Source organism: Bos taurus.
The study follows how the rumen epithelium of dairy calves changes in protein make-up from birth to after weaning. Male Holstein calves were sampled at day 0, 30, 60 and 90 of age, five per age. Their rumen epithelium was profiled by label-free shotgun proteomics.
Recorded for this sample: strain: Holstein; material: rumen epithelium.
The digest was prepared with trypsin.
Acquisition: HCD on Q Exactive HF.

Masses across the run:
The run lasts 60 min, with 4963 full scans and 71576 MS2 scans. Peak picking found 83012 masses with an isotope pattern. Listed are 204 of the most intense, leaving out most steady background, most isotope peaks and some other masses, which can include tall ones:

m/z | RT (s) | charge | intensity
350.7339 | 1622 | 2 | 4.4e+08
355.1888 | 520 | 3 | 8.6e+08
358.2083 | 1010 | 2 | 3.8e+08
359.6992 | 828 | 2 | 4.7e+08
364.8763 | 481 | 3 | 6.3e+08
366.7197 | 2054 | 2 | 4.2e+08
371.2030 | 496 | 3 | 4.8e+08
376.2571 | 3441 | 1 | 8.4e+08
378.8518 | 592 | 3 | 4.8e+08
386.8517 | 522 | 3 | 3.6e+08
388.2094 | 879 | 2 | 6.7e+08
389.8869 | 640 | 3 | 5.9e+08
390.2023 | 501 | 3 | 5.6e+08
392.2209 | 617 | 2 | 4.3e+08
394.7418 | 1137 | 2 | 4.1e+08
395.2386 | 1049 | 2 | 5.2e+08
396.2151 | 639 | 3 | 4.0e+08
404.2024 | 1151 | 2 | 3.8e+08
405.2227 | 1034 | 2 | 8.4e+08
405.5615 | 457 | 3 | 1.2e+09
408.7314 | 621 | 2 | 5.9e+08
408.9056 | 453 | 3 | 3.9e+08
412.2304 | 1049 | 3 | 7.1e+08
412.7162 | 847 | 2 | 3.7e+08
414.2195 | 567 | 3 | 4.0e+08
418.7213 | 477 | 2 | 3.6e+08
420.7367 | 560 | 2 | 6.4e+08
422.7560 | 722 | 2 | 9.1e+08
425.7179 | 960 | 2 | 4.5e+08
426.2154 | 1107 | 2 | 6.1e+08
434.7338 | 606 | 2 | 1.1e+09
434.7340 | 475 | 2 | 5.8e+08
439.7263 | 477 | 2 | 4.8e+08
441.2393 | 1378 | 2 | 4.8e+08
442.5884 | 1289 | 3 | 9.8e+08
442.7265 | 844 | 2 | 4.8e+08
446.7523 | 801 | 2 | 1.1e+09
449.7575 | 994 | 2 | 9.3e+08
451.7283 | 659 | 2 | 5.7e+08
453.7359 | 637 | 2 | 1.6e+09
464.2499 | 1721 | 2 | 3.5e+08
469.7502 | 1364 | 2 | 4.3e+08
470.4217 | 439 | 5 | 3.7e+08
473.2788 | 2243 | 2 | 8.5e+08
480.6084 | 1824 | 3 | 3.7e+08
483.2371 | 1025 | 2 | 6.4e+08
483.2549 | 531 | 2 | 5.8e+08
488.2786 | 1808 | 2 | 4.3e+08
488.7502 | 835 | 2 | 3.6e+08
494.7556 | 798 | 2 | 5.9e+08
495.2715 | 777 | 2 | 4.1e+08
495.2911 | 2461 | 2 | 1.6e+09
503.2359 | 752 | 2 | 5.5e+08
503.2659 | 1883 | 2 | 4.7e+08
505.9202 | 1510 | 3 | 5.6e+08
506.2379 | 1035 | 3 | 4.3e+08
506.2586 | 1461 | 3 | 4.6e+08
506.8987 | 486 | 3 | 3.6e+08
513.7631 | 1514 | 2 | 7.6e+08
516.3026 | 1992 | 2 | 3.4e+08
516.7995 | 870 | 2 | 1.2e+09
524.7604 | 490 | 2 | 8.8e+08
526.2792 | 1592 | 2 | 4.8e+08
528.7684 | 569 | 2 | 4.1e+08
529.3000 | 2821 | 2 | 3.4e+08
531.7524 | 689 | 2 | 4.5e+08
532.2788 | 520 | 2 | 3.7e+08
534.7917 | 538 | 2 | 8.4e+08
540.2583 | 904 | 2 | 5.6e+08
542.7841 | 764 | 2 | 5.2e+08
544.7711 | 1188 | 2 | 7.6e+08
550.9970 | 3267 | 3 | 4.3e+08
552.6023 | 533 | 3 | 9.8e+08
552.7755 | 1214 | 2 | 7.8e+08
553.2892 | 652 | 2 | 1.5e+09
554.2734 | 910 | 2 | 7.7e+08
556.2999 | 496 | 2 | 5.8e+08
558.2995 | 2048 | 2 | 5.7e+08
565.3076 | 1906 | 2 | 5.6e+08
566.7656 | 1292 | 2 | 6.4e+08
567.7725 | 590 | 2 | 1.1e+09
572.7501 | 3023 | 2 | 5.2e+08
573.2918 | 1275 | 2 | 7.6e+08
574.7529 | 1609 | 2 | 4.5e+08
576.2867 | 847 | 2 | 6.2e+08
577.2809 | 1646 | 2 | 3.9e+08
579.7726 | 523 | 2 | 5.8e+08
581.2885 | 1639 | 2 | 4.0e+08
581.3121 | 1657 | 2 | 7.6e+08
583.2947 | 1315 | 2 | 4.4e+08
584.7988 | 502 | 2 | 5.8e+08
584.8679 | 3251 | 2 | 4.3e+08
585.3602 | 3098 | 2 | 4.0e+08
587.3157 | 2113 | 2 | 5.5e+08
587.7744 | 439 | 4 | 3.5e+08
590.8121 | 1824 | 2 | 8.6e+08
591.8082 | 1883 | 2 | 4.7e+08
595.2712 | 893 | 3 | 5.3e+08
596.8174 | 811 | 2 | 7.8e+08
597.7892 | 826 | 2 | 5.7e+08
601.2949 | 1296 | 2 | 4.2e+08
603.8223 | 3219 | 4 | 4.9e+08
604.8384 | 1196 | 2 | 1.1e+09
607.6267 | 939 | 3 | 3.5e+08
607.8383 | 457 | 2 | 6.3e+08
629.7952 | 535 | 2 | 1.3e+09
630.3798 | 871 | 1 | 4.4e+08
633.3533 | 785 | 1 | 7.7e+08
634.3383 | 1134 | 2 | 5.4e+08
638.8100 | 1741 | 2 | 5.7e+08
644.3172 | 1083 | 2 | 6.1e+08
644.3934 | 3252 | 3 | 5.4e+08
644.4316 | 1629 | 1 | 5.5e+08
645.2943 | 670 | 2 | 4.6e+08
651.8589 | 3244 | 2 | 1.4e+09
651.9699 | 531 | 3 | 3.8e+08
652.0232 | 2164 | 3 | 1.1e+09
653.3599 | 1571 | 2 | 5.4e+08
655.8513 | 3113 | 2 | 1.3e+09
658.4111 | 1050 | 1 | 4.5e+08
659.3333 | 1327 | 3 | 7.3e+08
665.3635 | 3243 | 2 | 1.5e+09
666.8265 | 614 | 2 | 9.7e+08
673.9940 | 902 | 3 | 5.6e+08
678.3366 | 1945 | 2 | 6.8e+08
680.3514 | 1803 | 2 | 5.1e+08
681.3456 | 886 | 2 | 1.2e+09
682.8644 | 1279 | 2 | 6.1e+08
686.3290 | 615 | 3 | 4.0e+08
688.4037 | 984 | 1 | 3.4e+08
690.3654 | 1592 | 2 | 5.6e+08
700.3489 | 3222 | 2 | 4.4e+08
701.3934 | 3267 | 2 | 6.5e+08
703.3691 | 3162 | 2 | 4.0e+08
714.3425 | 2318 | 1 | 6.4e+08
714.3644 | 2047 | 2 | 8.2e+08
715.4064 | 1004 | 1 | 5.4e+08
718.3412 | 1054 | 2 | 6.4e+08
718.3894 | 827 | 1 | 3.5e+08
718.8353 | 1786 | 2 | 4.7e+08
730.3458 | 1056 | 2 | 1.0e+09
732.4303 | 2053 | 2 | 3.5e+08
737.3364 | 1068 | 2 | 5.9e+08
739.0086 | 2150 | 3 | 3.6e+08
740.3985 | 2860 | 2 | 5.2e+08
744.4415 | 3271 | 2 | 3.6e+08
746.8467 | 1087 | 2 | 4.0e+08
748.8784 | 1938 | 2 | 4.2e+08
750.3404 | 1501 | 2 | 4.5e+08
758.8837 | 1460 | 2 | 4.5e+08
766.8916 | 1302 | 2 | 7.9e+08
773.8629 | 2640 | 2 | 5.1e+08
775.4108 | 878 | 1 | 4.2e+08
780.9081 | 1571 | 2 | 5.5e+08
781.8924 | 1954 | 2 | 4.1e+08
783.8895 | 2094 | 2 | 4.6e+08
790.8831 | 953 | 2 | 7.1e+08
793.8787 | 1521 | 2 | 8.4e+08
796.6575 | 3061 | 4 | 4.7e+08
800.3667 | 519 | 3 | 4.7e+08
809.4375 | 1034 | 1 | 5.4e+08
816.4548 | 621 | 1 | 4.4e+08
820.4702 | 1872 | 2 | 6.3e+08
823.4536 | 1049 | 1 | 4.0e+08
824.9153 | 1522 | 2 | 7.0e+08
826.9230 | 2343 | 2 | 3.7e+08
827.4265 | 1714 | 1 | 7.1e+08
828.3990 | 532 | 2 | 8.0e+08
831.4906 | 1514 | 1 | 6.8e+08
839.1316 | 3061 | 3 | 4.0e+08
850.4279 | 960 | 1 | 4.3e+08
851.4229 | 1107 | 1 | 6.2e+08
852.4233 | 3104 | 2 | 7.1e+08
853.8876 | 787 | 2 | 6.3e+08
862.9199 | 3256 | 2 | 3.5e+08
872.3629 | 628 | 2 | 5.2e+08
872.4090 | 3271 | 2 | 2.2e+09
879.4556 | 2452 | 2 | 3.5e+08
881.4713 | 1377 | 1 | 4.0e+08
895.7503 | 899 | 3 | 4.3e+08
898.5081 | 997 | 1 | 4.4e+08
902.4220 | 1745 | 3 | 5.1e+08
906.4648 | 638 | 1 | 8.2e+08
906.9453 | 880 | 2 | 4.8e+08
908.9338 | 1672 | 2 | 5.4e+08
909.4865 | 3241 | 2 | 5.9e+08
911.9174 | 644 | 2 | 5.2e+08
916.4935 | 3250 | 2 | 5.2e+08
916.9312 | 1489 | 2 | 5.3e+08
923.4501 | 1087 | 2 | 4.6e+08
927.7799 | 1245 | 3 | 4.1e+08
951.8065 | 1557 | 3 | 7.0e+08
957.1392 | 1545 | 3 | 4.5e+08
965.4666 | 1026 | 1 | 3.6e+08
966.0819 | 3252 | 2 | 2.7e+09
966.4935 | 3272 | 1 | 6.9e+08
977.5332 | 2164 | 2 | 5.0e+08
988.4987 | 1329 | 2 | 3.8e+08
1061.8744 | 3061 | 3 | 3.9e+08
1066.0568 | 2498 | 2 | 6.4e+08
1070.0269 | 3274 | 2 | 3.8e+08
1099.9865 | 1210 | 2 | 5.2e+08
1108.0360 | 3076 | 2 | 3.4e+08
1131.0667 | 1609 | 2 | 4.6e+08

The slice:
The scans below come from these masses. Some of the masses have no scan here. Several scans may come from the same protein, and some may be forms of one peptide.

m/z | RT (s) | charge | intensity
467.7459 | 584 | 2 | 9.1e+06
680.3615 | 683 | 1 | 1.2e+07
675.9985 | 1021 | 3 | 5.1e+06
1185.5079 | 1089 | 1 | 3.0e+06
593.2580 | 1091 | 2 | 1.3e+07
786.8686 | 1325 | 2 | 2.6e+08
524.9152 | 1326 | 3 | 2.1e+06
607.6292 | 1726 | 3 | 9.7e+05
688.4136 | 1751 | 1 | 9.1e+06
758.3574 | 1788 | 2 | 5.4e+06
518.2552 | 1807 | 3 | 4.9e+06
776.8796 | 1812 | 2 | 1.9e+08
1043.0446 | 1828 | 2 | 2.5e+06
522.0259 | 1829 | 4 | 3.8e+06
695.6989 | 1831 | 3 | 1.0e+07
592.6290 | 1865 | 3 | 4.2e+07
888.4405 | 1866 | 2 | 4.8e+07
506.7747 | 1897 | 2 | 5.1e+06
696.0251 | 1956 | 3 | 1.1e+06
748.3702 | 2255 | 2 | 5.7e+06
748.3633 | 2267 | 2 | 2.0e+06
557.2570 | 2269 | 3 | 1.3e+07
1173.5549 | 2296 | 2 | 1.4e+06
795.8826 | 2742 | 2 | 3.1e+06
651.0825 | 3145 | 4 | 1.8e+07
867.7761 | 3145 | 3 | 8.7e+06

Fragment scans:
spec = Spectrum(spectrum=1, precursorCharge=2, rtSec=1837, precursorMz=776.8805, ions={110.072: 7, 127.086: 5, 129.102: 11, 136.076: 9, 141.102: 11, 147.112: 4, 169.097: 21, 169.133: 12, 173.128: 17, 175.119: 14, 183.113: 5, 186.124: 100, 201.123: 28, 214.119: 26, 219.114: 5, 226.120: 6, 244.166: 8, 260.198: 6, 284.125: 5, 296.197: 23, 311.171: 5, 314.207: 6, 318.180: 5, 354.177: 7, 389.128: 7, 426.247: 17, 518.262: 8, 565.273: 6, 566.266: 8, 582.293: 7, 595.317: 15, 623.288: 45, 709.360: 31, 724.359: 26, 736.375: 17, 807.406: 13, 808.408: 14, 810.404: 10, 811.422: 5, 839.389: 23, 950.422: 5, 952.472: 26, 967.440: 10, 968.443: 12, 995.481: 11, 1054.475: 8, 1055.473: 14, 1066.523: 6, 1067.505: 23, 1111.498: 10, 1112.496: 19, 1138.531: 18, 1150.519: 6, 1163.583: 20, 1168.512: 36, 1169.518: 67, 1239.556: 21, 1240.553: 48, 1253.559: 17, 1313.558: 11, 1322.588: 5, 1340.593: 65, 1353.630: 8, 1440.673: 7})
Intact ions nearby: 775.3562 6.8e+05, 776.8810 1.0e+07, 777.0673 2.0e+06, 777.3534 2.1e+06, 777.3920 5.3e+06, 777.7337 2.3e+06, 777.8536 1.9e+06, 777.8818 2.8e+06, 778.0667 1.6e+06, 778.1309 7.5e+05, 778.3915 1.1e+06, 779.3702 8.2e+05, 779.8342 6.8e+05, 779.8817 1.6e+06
Annotated peaks: {"y(1)+": 175.119, "y(6)+": 566.266, "y(7)+": 623.288, "y(8)+": 736.375, "y(9)+": 807.406, "y(10)+": 967.440, "y(11)+": 1054.475, "y(12)+": 1111.498, "y(13)+": 1168.512, "y(14)+": 1239.556, "b(2)+": 201.123, "b(3)+": 314.207, "y(10)-NH3+": 950.422, "y(13)-H2O+": 1150.519, "b(2)-H2O+": 183.113, "b(3)-H2O+": 296.197, "a(2)+": 173.128, "imm(Y)": 136.076, "y(10)+ 13C": 968.443}
First choice: ISIAGGSC[Carbamidomethyl]AIGGGYGGR
Confidence: firm, 99%
Source protein: KRT6A protein (KRT6A, A4FV94)
Probably co-isolated: NVSDADIDEGLYSR, charge 2, m/z 777.35; its peaks: b(2)+ 214.119, y(5)+ 595.317, y(6)+ 724.359, y(7)+ 839.389, y(8)+ 952.472, y(9)+ 1067.505, y(10)+ 1138.531, y(11)+ 1253.559, y(12)+ 1340.593

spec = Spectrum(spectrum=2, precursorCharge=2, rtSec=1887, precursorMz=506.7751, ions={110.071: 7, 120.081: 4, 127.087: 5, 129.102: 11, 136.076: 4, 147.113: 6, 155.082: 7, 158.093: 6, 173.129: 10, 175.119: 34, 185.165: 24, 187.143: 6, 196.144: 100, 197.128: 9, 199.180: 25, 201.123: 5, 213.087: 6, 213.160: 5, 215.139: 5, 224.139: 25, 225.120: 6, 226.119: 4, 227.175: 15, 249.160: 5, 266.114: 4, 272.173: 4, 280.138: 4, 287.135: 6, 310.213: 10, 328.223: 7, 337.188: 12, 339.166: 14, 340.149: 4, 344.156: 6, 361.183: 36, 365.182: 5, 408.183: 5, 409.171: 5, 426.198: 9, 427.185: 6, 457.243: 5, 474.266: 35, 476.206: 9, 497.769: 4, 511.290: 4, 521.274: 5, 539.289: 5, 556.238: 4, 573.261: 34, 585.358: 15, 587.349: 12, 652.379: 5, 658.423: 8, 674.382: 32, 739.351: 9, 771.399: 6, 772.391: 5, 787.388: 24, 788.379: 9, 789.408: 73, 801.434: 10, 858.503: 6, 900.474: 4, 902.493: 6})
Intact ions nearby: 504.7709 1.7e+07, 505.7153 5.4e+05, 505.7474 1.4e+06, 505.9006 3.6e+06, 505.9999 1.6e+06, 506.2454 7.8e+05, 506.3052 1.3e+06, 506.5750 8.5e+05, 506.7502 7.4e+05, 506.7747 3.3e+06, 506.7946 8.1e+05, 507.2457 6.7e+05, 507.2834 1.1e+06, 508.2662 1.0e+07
Annotated peaks: -
First choice: no confident match

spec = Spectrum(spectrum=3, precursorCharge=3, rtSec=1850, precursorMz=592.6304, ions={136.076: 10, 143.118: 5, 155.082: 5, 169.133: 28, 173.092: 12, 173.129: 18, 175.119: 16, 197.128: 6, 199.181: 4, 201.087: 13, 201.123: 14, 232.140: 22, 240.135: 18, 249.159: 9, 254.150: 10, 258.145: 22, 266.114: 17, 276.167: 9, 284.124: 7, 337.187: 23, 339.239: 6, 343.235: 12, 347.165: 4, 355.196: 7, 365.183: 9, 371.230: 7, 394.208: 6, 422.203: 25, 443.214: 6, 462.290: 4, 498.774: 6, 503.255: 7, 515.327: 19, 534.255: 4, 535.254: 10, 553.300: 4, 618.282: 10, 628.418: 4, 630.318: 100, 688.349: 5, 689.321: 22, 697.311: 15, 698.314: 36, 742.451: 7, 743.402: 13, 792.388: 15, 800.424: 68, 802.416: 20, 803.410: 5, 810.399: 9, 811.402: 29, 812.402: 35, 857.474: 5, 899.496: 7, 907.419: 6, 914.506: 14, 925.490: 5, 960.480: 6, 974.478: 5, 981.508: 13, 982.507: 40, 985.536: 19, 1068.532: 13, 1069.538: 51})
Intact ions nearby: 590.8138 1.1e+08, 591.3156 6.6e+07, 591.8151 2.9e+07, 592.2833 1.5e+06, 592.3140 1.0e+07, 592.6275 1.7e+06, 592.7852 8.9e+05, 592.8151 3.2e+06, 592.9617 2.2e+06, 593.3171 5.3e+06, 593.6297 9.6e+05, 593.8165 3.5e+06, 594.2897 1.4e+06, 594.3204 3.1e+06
Annotated peaks: {"y(1)+": 175.119, "y(4)+": 503.255, "y(5)+": 618.282, "y(6)+": 689.321, "y(7)+": 802.416, "y(9)+": 960.480, "b(6)+": 688.349, "b(9)+": 974.478, "b(2)-NH3+": 240.135, "b(8)-H2O++": 443.214, "b(10)-H2O+": 1069.538, "b(15)-H2O++": 792.388}
First choice: KQC[Carbamidomethyl]ASLQSAIADAEQR
Confidence: good, 90%
Source protein: KRT6A protein (KRT6A, A4FV94)

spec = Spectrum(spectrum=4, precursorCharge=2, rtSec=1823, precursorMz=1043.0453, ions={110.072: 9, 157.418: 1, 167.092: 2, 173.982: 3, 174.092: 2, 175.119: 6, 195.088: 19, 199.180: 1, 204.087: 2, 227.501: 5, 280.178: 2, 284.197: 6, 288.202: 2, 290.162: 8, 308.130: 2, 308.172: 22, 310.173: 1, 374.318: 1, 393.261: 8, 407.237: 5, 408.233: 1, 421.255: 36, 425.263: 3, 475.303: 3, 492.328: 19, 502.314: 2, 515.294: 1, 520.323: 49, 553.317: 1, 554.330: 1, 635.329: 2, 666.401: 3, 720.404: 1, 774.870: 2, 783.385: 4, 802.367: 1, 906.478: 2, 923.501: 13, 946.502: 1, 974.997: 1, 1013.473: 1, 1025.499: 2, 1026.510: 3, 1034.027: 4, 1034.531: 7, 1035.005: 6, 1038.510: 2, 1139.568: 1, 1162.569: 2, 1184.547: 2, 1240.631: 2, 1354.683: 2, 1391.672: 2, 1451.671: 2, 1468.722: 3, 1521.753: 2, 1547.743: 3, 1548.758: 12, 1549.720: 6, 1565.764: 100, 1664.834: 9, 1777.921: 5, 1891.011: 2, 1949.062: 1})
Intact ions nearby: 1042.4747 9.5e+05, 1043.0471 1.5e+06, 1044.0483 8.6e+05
Annotated peaks: {"y(1)+": 175.119, "y(2)+": 288.202, "y(3)+": 425.263, "y(4)+": 553.317, "y(5)+": 666.401, "y(7)+": 923.501, "y(9)+": 1139.568, "y(10)+": 1240.631, "y(11)+": 1354.683, "y(12)+": 1468.722, "y(13)+": 1565.764, "y(13)++": 783.385, "y(14)+": 1664.834, "y(15)+": 1777.921, "y(16)+": 1891.011, "b(2)+": 195.088, "b(3)+": 308.172, "b(4)+": 421.255, "b(5)+": 520.323, "b(9)+": 946.502, "b(11)+": 1162.569, "y(3)-NH3+": 408.233, "y(7)-NH3+": 906.478, "y(12)-NH3+": 1451.671, "y(13)-H2O+": 1547.743, "y(13)-NH3+": 1548.758, "y(13)-NH3++": 774.870, "b(3)-H2O+": 290.162, "b(5)-H2O+": 502.314, "a(2)+": 167.092, "a(3)+": 280.178, "a(4)+": 393.261, "a(5)+": 492.328, "p-H2O++": 1034.027, "p-NH3++": 1034.531, "int(GLL)": 284.197, "imm(H)": 110.072}
First choice: HGLLVPNNTTDQELQHIR
Confidence: firm, 99%
Source protein: Eukaryotic translation initiation factor 6 (EIF6, Q9TU47)

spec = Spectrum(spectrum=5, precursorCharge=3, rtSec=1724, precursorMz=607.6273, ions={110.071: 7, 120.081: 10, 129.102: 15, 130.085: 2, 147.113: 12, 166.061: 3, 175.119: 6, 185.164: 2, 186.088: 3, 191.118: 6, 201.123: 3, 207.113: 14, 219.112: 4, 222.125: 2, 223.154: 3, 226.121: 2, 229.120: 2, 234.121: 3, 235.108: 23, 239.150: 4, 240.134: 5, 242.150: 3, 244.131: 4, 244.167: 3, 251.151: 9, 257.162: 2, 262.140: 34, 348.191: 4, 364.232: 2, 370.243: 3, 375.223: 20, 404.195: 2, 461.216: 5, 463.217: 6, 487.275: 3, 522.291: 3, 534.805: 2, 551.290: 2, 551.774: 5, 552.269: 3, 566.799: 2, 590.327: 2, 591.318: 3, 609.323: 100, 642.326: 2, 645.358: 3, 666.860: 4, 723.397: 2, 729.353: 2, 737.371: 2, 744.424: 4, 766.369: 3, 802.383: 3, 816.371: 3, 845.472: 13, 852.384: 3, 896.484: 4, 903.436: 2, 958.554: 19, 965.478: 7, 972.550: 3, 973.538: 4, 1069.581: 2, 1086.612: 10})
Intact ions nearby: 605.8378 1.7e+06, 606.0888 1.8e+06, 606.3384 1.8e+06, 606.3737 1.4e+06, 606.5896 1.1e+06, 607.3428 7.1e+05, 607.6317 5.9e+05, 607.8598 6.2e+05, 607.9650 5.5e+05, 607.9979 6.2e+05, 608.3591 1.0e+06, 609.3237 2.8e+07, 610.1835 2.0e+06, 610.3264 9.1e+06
Annotated peaks: {"y(1)+": 147.113, "y(8)+": 766.369, "y(9)+": 903.436, "b(2)+": 219.112, "y(1)-H2O+": 129.102, "y(1)-NH3+": 130.085, "y(12)-NH3++": 642.326, "a(2)+": 191.118, "imm(H)": 110.071, "imm(F)": 120.081}
First choice: FAASGSFLHHMAGVSSSK
Confidence: tentative, 60%
Also possible: none of these - tentative, 40%
Source protein: Polymerase delta-interacting protein 3 (POLDIP3, A7YW33), if the peptide is right
Probably co-isolated: KQITVEELVR, charge 2, m/z 607.86; its peaks: y(1)+ 175.119, b(2)+ 257.162, b(3)+ 370.243, y(5)+ 645.358, y(6)+ 744.424, y(7)+ 845.472, y(8)+ 958.554, y(9)+ 1086.612

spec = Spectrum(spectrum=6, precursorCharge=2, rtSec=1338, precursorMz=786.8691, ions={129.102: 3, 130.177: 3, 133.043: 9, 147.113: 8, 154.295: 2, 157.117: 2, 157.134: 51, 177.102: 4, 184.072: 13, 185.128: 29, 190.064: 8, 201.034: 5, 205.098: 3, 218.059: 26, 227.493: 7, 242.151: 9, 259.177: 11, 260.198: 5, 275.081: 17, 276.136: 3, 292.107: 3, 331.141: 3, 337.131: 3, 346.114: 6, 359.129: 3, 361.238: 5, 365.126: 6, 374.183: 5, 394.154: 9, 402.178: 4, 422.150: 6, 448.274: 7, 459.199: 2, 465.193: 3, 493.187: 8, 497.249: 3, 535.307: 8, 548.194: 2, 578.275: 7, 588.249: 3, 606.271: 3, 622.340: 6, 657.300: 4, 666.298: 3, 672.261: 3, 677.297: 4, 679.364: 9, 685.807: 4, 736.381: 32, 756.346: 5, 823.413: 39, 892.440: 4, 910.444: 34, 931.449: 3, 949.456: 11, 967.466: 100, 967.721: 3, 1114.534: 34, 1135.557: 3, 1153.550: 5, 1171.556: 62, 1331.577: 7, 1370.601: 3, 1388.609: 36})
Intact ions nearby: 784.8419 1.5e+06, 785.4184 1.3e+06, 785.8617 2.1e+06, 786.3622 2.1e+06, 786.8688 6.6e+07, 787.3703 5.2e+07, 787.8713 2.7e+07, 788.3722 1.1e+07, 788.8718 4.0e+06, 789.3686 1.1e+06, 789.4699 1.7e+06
Annotated peaks: {"y(1)+": 147.113, "y(2)+": 260.198, "y(4)+": 448.274, "y(5)+": 535.307, "y(6)+": 622.340, "y(7)+": 679.364, "y(8)+": 736.381, "y(9)+": 823.413, "y(10)+": 910.444, "y(11)+": 967.466, "y(12)+": 1114.534, "y(13)+": 1171.556, "y(14)+": 1331.577, "y(14)++": 666.298, "y(15)+": 1388.609, "b(2)+": 185.128, "b(3)+": 242.151, "b(4)+": 402.178, "b(5)+": 459.199, "b(6)+": 606.271, "y(1)-H2O+": 129.102, "y(10)-H2O+": 892.440, "y(11)-H2O+": 949.456, "y(13)-H2O+": 1153.550, "y(15)-H2O+": 1370.601, "y(15)-H2O++": 685.807, "a(2)+": 157.134, "a(4)+": 374.183, "a(6)+": 578.275, "int(GF-CO)": 177.102, "int(GC[Carbamidomethyl]-CO)": 190.064, "int(GF)": 205.098, "int(GC[Carbamidomethyl])": 218.059, "int(GC[Carbamidomethyl]G)": 275.081, "int(IGC[Carbamidomethyl])": 331.141, "int(C[Carbamidomethyl]GF)": 365.126, "int(GC[Carbamidomethyl]GF)": 422.150, "imm(C(cam))": 133.043}
First choice: AIGC[Carbamidomethyl]GFGSSGGSSSTIK
Confidence: firm, 99%
Source protein: KRT6A protein (KRT6A, A4FV94)

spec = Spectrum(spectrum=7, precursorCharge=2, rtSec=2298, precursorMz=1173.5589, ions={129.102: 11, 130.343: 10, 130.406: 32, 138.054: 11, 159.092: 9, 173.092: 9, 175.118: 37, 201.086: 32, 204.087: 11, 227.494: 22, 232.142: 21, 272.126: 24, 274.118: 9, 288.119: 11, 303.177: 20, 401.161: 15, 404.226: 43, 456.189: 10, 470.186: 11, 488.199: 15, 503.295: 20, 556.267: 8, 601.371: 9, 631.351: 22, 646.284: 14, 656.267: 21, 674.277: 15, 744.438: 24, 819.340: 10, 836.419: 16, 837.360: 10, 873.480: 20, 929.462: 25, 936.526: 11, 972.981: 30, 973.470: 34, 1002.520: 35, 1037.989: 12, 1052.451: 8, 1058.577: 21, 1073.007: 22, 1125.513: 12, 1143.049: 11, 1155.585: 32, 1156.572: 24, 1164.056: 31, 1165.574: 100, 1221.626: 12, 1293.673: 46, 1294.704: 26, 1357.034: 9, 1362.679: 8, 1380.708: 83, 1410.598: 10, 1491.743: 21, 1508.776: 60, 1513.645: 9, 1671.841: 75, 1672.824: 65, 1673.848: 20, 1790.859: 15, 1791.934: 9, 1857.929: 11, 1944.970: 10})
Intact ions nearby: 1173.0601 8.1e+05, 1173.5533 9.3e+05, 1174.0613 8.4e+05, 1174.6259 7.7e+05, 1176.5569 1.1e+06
Annotated peaks: {"y(1)+": 175.118, "y(2)+": 232.142, "y(3)+": 303.177, "y(4)+": 404.226, "y(5)+": 503.295, "y(6)+": 631.351, "y(7)+": 744.438, "y(8)+": 873.480, "y(9)+": 1002.520, "y(10)+": 1165.574, "y(11)+": 1293.673, "y(12)+": 1380.708, "y(13)+": 1508.776, "y(14)+": 1671.841, "y(14)++": 836.419, "y(15)+": 1857.929, "y(15)++": 929.462, "y(16)+": 1944.970, "y(16)++": 972.981, "y(18)++": 1073.007, "b(2)+": 201.086, "b(3)+": 272.126, "b(4)+": 401.161, "b(5)+": 488.199, "b(6)+": 674.277, "b(9)+": 1052.451, "y(12)-H2O+": 1362.679, "y(13)-NH3+": 1491.743, "b(5)-H2O+": 470.186, "b(6)-H2O+": 656.267, "b(7)-H2O+": 819.340, "a(2)+": 173.092, "a(6)+": 646.284, "p-H2O++": 1164.056, "int(SW)": 274.118, "int(AES)": 288.119, "imm(W)": 159.092}
First choice: AEAESWYQSKYEELQVTAGR isolated at M+1
Confidence: firm, 99%
Source protein: KRT6A protein (KRT6A, A4FV94)

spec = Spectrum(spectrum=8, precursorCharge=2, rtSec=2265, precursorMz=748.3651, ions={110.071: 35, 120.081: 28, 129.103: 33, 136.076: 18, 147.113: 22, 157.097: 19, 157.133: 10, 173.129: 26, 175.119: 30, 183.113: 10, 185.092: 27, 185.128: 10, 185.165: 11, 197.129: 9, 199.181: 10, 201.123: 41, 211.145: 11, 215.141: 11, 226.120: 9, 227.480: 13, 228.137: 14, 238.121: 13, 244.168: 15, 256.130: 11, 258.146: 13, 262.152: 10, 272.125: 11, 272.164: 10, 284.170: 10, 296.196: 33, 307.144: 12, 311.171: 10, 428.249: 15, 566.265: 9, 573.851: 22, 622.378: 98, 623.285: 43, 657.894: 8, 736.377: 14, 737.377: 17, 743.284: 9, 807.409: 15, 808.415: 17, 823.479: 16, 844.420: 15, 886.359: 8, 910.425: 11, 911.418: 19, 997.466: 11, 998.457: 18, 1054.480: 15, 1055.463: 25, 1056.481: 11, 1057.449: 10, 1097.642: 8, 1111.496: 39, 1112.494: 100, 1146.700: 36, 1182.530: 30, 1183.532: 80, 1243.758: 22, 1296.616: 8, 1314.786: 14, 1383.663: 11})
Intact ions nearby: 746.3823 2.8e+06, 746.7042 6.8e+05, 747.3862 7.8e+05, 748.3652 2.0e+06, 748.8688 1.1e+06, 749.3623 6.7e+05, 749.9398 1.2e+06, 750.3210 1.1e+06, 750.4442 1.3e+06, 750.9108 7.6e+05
Against scan 1, the neutral mass is about 57.03 Da lighter. Recurring here: scan 1's b(2)+, y(1)+, y(6)+, y(7)+, y(8)+ and y(9)+. Shifted by that mass: that scan's y(10)+ to 910.425, y(11)+ to 997.466, y(12)+ to 1054.480, y(13)+ to 1111.496, y(14)+ to 1182.530.
Annotated peaks: {"y(1)+": 175.119, "y(6)+": 566.265, "y(7)+": 623.285, "y(8)+": 736.377, "y(9)+": 807.409, "y(10)+": 910.425, "y(11)+": 997.466, "y(12)+": 1054.480, "y(13)+": 1111.496, "y(14)+": 1182.530, "b(2)+": 201.123, "b(2)-H2O+": 183.113, "b(3)-H2O+": 296.196, "a(2)+": 173.129, "imm(Y)": 136.076}
First choice: ISIAGGSCAIGGGYGGR
Confidence: firm, 99%
Source protein: KRT6A protein (KRT6A, A4FV94)

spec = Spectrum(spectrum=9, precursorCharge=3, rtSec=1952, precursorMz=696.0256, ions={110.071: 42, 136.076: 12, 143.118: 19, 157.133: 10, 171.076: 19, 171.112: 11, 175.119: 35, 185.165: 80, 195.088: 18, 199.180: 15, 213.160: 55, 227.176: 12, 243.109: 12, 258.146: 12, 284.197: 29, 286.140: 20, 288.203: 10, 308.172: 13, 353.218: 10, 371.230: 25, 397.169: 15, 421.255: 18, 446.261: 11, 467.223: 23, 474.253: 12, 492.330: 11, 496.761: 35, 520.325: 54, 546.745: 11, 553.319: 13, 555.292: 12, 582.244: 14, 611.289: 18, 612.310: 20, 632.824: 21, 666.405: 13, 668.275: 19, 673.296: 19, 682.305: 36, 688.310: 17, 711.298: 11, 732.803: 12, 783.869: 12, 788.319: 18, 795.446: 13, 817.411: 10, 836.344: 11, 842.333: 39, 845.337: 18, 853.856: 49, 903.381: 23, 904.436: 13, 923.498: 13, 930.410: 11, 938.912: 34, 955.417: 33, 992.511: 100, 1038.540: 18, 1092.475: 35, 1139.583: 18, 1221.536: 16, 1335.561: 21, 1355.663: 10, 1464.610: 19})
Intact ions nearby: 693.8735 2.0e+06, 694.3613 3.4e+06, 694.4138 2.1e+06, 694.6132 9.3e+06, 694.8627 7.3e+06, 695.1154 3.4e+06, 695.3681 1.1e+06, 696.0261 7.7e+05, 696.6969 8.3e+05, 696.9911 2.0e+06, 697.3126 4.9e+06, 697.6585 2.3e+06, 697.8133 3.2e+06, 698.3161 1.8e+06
Against scan 4, this peptide measures about 0.98 Da heavier. The peaks in common include that scan's b(4)+, b(5)+, y(1)+, y(2)+, y(4)+, y(5)+, y(7)+ and y(9)+. Moved by the same mass: scan 4's y(11)+ to 1355.663.
Annotated peaks: {"y(1)+": 175.119, "y(2)+": 288.203, "y(4)+": 553.319, "y(5)+": 666.405, "y(6)+": 795.446, "y(7)+": 923.498, "y(8)+": 1038.540, "y(9)+": 1139.583, "y(11)+": 1355.663, "b(2)+": 195.088, "b(3)+": 308.172, "b(4)+": 421.255, "b(5)+": 520.325, "b(9)++": 474.253, "y(10)-NH3++": 612.310, "a(5)+": 492.330, "int(GLL)": 284.197, "imm(H)": 110.071}
First choice: HGLLVPNN[Deamidated]TTDQELQHIR
Confidence: fair, 75%
Also possible: HGLLVPN[Deamidated]NTTDQELQHIR - speculative, 20%
Source protein: Eukaryotic translation initiation factor 6 (EIF6, Q9TU47)

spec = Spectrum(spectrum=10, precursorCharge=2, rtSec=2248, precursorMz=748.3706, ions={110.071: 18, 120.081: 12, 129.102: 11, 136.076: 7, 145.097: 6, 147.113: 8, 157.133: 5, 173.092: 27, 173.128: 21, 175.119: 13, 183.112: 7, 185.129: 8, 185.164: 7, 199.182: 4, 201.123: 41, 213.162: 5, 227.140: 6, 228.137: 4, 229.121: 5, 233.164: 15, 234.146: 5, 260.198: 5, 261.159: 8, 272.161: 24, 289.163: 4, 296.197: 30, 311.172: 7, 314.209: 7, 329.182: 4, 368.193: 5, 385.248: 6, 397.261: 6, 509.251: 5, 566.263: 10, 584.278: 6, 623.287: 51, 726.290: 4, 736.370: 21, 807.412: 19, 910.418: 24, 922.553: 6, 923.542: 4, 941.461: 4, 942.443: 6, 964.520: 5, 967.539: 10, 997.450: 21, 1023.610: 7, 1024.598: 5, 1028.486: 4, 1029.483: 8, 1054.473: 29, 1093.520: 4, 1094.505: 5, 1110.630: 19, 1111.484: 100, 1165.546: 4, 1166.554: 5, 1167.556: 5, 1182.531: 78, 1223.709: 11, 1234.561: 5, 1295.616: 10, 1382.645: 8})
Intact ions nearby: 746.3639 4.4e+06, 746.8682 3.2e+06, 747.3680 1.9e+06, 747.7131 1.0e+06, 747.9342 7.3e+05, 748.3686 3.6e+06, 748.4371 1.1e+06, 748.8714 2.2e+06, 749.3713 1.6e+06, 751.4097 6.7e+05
The same precursor as scan 8 and at about the same time. The peaks in common include scan 8's y(7)+, y(8)+, y(9)+, y(10)+, y(11)+, y(12)+, y(13)+ and y(14)+.
Annotated peaks: {"y(1)+": 175.119, "y(3)+": 289.163, "y(5)+": 509.251, "y(6)+": 566.263, "y(7)+": 623.287, "y(8)+": 736.370, "y(9)+": 807.412, "y(10)+": 910.418, "y(11)+": 997.450, "y(12)+": 1054.473, "y(13)+": 1111.484, "y(14)+": 1182.531, "y(15)+": 1295.616, "y(16)+": 1382.645, "b(2)+": 201.123, "b(3)+": 314.209, "b(4)+": 385.248, "b(2)-H2O+": 183.112, "b(3)-H2O+": 296.197, "a(2)+": 173.128, "int(IA-CO)": 157.133, "int(IA)": 185.129, "int(SIA)": 272.161, "int(SIAG)": 329.182, "imm(Y)": 136.076}
First choice: ISIAGGSCAIGGGYGGR
Confidence: firm, 99%
Source protein: KRT6A protein (KRT6A, A4FV94)

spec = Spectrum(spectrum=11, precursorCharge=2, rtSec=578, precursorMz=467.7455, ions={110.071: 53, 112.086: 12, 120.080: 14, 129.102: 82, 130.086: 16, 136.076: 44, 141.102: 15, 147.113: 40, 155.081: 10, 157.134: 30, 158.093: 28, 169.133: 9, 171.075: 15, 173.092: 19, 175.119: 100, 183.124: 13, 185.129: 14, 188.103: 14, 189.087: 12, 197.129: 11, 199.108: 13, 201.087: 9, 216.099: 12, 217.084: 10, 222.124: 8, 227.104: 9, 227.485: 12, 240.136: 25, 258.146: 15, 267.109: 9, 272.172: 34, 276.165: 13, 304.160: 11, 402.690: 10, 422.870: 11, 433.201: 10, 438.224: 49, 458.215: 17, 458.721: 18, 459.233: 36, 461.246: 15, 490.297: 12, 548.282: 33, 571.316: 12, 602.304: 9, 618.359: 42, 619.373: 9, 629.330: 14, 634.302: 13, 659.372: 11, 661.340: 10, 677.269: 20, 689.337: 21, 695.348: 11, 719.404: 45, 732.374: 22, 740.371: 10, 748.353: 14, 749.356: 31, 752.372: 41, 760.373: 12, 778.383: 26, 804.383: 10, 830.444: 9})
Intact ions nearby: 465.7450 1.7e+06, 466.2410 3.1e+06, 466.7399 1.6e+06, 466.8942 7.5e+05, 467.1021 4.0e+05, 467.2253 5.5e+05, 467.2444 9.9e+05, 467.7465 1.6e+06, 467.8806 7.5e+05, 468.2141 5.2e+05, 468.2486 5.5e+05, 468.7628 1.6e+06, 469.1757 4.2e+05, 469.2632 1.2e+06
Annotated peaks: {"y(1)+": 175.119, "y(5)+": 461.246, "y(6)+": 548.282, "y(7)+": 695.348, "y(8)+": 752.372, "b(1)+": 183.124, "b(6)+": 602.304, "b(7)+": 689.337, "b(8)+": 760.373, "y(1)-NH3+": 158.093, "y(5)-H2O++": 222.124, "a(7)+": 661.340, "p-NH3++": 459.233, "int(SAG)": 216.099, "imm(R-NH3)": 112.086, "imm(F)": 120.080}
First choice: [Delta:H(2)C(2)]-RGFSAGSAR
Confidence: fair, 80%
Also possible: none of these - speculative, 20%
Source protein: a variant or close relative of KRT6A protein (KRT6A, A4FV94), if the peptide is right

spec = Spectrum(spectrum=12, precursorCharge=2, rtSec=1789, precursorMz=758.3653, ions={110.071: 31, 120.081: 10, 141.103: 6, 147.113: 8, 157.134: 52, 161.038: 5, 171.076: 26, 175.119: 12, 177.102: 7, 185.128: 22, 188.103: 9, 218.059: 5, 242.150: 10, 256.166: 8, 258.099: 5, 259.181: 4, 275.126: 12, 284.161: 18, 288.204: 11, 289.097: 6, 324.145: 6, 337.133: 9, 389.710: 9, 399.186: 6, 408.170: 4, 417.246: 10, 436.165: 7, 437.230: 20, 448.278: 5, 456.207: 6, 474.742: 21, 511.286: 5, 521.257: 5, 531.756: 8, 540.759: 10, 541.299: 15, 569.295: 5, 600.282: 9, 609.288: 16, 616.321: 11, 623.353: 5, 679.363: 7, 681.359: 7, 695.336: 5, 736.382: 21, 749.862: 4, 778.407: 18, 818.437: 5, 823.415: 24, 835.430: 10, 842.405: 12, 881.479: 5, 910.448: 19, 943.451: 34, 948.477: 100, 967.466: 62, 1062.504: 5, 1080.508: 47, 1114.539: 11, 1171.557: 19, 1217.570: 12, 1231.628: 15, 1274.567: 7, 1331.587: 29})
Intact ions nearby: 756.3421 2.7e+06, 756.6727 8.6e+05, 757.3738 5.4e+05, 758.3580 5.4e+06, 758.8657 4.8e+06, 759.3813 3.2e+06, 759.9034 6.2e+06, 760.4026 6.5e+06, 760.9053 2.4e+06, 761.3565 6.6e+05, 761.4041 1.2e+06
Compared with scan 6, the neutral mass is about 57.01 Da lighter. Shared peaks include scan 6's y(4)+, y(7)+, y(8)+, y(9)+, y(10)+, y(11)+, y(12)+ and y(13)+. Shifted by that mass: that scan's y(14)+ to 1274.567, y(15)+ to 1331.587.
Annotated peaks: {"y(1)+": 147.113, "y(4)+": 448.278, "y(7)+": 679.363, "y(8)+": 736.382, "y(9)+": 823.415, "y(10)+": 910.448, "y(11)+": 967.466, "y(12)+": 1114.539, "y(13)+": 1171.557, "y(14)+": 1274.567, "y(15)+": 1331.587, "b(2)+": 185.128, "b(3)+": 242.150, "a(2)+": 157.134, "int(GCG)": 218.059, "imm(F)": 120.081}
First choice: AIGCGFGSSGGSSSTIK
Confidence: good, 90%
Source protein: KRT6A protein (KRT6A, A4FV94)

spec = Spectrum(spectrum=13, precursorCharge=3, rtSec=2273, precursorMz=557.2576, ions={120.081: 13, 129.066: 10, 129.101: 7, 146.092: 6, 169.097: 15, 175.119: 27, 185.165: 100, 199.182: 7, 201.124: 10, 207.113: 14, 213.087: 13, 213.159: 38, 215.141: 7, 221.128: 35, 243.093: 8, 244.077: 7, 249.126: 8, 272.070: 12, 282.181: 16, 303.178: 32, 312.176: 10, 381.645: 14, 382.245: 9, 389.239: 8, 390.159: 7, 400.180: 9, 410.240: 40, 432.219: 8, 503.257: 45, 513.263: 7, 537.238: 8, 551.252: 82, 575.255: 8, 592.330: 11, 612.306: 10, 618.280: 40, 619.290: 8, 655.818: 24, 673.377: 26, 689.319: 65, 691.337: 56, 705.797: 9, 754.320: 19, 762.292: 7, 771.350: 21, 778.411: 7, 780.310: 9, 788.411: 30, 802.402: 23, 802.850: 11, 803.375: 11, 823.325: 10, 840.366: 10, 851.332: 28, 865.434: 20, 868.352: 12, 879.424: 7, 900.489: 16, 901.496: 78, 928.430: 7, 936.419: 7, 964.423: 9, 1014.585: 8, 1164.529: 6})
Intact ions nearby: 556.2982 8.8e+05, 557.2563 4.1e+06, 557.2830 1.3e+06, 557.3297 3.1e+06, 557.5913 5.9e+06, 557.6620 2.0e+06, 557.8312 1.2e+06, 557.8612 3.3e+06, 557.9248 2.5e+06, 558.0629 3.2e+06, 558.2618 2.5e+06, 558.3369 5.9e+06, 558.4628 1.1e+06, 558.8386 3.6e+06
Annotated peaks: -
First choice: no confident match

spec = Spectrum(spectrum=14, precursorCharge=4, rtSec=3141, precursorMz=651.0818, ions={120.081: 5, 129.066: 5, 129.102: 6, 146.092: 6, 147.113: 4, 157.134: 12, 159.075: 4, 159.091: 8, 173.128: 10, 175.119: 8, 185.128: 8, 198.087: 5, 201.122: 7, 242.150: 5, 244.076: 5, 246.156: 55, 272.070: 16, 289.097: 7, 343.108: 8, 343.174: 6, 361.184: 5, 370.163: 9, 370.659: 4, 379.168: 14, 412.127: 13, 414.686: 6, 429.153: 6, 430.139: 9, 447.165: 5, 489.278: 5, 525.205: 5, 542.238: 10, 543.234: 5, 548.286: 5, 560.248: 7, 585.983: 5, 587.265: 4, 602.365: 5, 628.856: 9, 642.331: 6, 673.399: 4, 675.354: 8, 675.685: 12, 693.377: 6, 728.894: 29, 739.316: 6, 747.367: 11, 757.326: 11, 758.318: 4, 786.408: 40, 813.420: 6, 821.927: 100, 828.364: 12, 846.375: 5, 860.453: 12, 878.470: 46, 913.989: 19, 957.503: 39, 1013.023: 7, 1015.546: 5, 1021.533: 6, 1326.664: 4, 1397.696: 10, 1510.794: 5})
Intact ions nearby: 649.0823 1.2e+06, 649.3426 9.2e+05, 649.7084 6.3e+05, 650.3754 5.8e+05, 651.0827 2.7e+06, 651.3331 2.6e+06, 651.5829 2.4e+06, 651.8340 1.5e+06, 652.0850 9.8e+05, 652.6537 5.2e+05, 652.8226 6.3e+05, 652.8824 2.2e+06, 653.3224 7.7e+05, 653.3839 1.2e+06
Annotated peaks: {"y(1)+": 175.119, "y(2)+": 246.156, "y(3)+": 361.184, "y(4)+": 489.278, "y(5)+": 602.365, "y(6)+": 673.399, "y(11)++": 628.856, "y(12)++": 693.377, "y(13)++": 728.894, "y(14)++": 786.408, "y(15)++": 821.927, "y(15)+++": 548.286, "y(16)++": 878.470, "y(16)+++": 585.983, "y(17)++": 913.989, "y(18)++": 957.503, "y(19)++": 1021.533, "b(2)+": 289.097, "b(4)+": 447.165, "b(5)+": 560.248, "b(8)+": 846.375, "y(3)-H2O+": 343.174, "y(15)-NH3++": 813.420, "y(19)-NH3++": 1013.023, "b(2)-NH3+": 272.070, "b(3)-NH3+": 343.108, "b(4)-H2O+": 429.153, "b(4)-NH3+": 430.139, "b(5)-H2O+": 542.238, "b(7)-H2O+": 757.326, "b(7)-NH3+": 758.318, "b(8)-H2O+": 828.364, "int(AI-CO)": 157.134, "int(AS)": 159.075, "int(SL-CO)": 173.128, "int(AI)": 185.128, "int(SL)": 201.122, "int(LQ)": 242.150}
First choice: QC[Carbamidomethyl]ASLQSAIADAEQRGELALKDAR
Confidence: firm, 99%
Source protein: KRT6A protein (KRT6A, A4FV94)

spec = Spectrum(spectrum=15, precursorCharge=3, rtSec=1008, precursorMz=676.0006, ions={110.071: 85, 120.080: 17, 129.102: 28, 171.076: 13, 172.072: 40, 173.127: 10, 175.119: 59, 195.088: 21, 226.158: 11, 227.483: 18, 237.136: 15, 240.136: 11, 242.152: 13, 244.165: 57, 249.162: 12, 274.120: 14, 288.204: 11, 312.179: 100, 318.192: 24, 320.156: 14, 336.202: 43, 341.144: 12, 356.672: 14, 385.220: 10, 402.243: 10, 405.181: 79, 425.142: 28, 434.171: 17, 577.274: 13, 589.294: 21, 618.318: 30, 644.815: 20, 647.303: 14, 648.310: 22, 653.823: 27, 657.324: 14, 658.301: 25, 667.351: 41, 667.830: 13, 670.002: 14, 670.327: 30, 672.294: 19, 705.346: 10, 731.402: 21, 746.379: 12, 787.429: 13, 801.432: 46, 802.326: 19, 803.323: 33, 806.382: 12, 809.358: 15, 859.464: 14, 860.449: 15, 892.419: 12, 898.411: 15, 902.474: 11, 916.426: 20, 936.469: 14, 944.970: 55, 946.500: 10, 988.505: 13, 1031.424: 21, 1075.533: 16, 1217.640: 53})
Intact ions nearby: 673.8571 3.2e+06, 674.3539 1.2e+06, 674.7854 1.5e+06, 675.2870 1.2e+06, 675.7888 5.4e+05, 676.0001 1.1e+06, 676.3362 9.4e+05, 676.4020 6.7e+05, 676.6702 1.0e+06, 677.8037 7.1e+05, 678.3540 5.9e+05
Annotated peaks: {"y(1)+": 175.119, "y(3)+": 402.243, "y(5)+": 618.318, "y(6)+": 731.402, "y(7)+": 860.449, "y(8)+": 988.505, "y(10)+": 1217.640, "y(13)++": 801.432, "y(16)++": 944.970, "b(2)+": 195.088, "b(4)+": 425.142, "b(7)+": 809.358, "b(7)++": 405.181, "b(11)++": 648.310, "y(3)-NH3+": 385.220, "y(16)-NH3++": 936.469, "p-H2O+++": 670.002, "p-NH3+++": 670.327, "imm(H)": 110.071}
First choice: HGDDLRN[Deamidated]TKQEISEINR
Confidence: firm, 98%
Source protein: KRT6A protein (KRT6A, A4FV94)

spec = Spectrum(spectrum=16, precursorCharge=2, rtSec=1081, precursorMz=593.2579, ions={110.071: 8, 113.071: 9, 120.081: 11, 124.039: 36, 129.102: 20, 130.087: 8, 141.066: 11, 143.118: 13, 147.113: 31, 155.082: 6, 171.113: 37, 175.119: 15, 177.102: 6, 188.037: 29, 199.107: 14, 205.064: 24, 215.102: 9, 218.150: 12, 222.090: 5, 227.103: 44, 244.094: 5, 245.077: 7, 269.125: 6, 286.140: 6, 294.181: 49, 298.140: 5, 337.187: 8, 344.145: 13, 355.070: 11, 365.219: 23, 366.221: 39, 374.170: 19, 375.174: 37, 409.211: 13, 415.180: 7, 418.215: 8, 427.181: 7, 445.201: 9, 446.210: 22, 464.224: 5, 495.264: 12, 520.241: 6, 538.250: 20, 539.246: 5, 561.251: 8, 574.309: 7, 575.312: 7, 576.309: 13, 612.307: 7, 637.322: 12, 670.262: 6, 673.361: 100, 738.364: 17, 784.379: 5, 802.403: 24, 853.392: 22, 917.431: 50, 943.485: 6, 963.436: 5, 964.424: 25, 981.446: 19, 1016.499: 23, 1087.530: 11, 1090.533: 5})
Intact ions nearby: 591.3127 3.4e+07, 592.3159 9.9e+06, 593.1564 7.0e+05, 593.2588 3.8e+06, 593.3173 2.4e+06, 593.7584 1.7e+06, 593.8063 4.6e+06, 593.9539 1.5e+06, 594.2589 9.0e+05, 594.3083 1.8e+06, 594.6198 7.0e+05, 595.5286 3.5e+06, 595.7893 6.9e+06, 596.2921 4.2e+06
Annotated peaks: {"y(1)+": 147.113, "y(2)+": 294.181, "y(3)+": 409.211, "y(4)+": 538.250, "y(5)+": 637.322, "y(6)+": 738.364, "y(7)+": 853.392, "y(8)+": 981.446, "b(2)+": 205.064, "y(1)-H2O+": 129.102, "y(1)-NH3+": 130.087, "y(4)-H2O+": 520.241, "y(8)-H2O+": 963.436, "y(8)-NH3+": 964.424, "b(2)-CH4SO+": 141.066, "b(3)-CH4SO+": 269.125, "int(VED)": 344.145, "imm(F)": 120.081}
First choice: GM[Oxidation]QDTVEDFK
Confidence: firm, 99%
Source protein: KRT6A protein (KRT6A, A4FV94)

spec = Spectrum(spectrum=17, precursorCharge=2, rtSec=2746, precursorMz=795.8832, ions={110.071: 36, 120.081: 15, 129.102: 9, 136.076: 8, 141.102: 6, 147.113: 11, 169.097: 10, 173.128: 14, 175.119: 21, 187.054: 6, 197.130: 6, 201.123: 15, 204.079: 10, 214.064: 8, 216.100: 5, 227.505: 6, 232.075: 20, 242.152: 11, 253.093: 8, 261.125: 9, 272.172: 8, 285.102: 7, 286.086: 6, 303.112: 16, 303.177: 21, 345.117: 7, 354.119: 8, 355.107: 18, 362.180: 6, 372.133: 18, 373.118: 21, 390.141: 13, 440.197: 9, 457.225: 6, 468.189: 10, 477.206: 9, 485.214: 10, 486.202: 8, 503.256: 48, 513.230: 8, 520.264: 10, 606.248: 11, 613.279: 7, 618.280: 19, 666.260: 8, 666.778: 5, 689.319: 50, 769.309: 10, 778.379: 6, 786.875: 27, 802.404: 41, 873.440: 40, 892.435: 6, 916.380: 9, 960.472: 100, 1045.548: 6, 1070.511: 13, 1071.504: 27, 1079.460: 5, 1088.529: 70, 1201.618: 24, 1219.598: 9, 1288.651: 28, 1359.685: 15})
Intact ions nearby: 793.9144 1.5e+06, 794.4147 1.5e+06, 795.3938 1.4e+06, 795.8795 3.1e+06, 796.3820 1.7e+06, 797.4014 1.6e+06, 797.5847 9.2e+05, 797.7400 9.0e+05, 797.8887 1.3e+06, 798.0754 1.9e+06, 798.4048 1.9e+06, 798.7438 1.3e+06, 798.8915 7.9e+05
Compared with scan 3, this peptide measures about 185.12 Da lighter. The peaks in common include scan 3's y(1)+, y(4)+, y(5)+, y(6)+, y(7)+ and y(9)+.
Annotated peaks: {"y(1)+": 175.119, "y(2)+": 303.177, "y(4)+": 503.256, "y(5)+": 618.280, "y(6)+": 689.319, "y(7)+": 802.404, "y(8)+": 873.440, "y(9)+": 960.472, "y(10)+": 1088.529, "y(11)+": 1201.618, "y(12)+": 1288.651, "y(13)+": 1359.685, "b(2)+": 232.075, "b(3)+": 303.112, "b(4)+": 390.141, "y(10)-NH3+": 1071.504, "b(2)-H2O+": 214.064, "b(3)-H2O+": 285.102, "b(3)-NH3+": 286.086, "b(4)-H2O+": 372.133, "b(4)-NH3+": 373.118, "b(5)-H2O+": 485.214, "b(5)-NH3+": 486.202, "b(6)-H2O+": 613.279, "a(2)+": 204.079, "p-H2O++": 786.875, "int(SL-CO)": 173.128, "int(SL)": 201.123}
First choice: QCASLQSAIADAEQR
Confidence: firm, 99%
Source protein: KRT6A protein (KRT6A, A4FV94)

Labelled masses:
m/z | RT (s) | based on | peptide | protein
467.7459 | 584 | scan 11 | [Delta:H(2)C(2)]-RGFSAGSAR (uncertain) | a variant or close relative of KRT6A, if the peptide is right
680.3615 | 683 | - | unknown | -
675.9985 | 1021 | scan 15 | HGDDLRN[Deamidated]TKQEISEINR | KRT6A
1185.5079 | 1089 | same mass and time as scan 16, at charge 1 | GM[Oxidation]QDTVEDFK | KRT6A
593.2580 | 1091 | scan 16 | GM[Oxidation]QDTVEDFK | KRT6A
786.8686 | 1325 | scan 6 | AIGC[Carbamidomethyl]GFGSSGGSSSTIK | KRT6A
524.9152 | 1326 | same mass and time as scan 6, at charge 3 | AIGC[Carbamidomethyl]GFGSSGGSSSTIK | KRT6A
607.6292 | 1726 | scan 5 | FAASGSFLHHMAGVSSSK (uncertain) | POLDIP3, if the peptide is right
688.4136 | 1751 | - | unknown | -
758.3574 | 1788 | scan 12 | AIGCGFGSSGGSSSTIK | KRT6A
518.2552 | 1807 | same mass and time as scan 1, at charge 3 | ISIAGGSC[Carbamidomethyl]AIGGGYGGR | KRT6A
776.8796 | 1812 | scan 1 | ISIAGGSC[Carbamidomethyl]AIGGGYGGR | KRT6A
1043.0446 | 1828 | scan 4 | HGLLVPNNTTDQELQHIR | EIF6
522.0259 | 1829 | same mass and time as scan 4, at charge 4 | HGLLVPNNTTDQELQHIR | EIF6
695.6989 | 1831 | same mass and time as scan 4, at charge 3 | HGLLVPNNTTDQELQHIR | EIF6
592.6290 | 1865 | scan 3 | KQC[Carbamidomethyl]ASLQSAIADAEQR | KRT6A
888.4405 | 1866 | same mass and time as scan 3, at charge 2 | KQC[Carbamidomethyl]ASLQSAIADAEQR | KRT6A
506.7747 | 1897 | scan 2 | unknown | -
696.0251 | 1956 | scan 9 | HGLLVPNN[Deamidated]TTDQELQHIR (site uncertain) | EIF6
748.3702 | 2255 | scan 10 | ISIAGGSCAIGGGYGGR | KRT6A
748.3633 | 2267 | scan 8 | ISIAGGSCAIGGGYGGR | KRT6A
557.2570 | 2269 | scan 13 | unknown | -
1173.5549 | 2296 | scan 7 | AEAESWYQSKYEELQVTAGR isolated at M+1 | KRT6A
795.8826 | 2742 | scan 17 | QCASLQSAIADAEQR | KRT6A
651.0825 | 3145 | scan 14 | QC[Carbamidomethyl]ASLQSAIADAEQRGELALKDAR | KRT6A
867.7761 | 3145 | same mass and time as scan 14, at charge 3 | QC[Carbamidomethyl]ASLQSAIADAEQRGELALKDAR | KRT6A

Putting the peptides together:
- Scans 1, 3, 6, 7, 8, 10, 12, 14, 15, 16 and 17: 8 peptides of KRT6A protein (KRT6A, A4FV94). These scans cover residues 69-85, 241-250, 350-386, 400-424 and 540-556 of its 571 residues. Scan 11 may belong here too.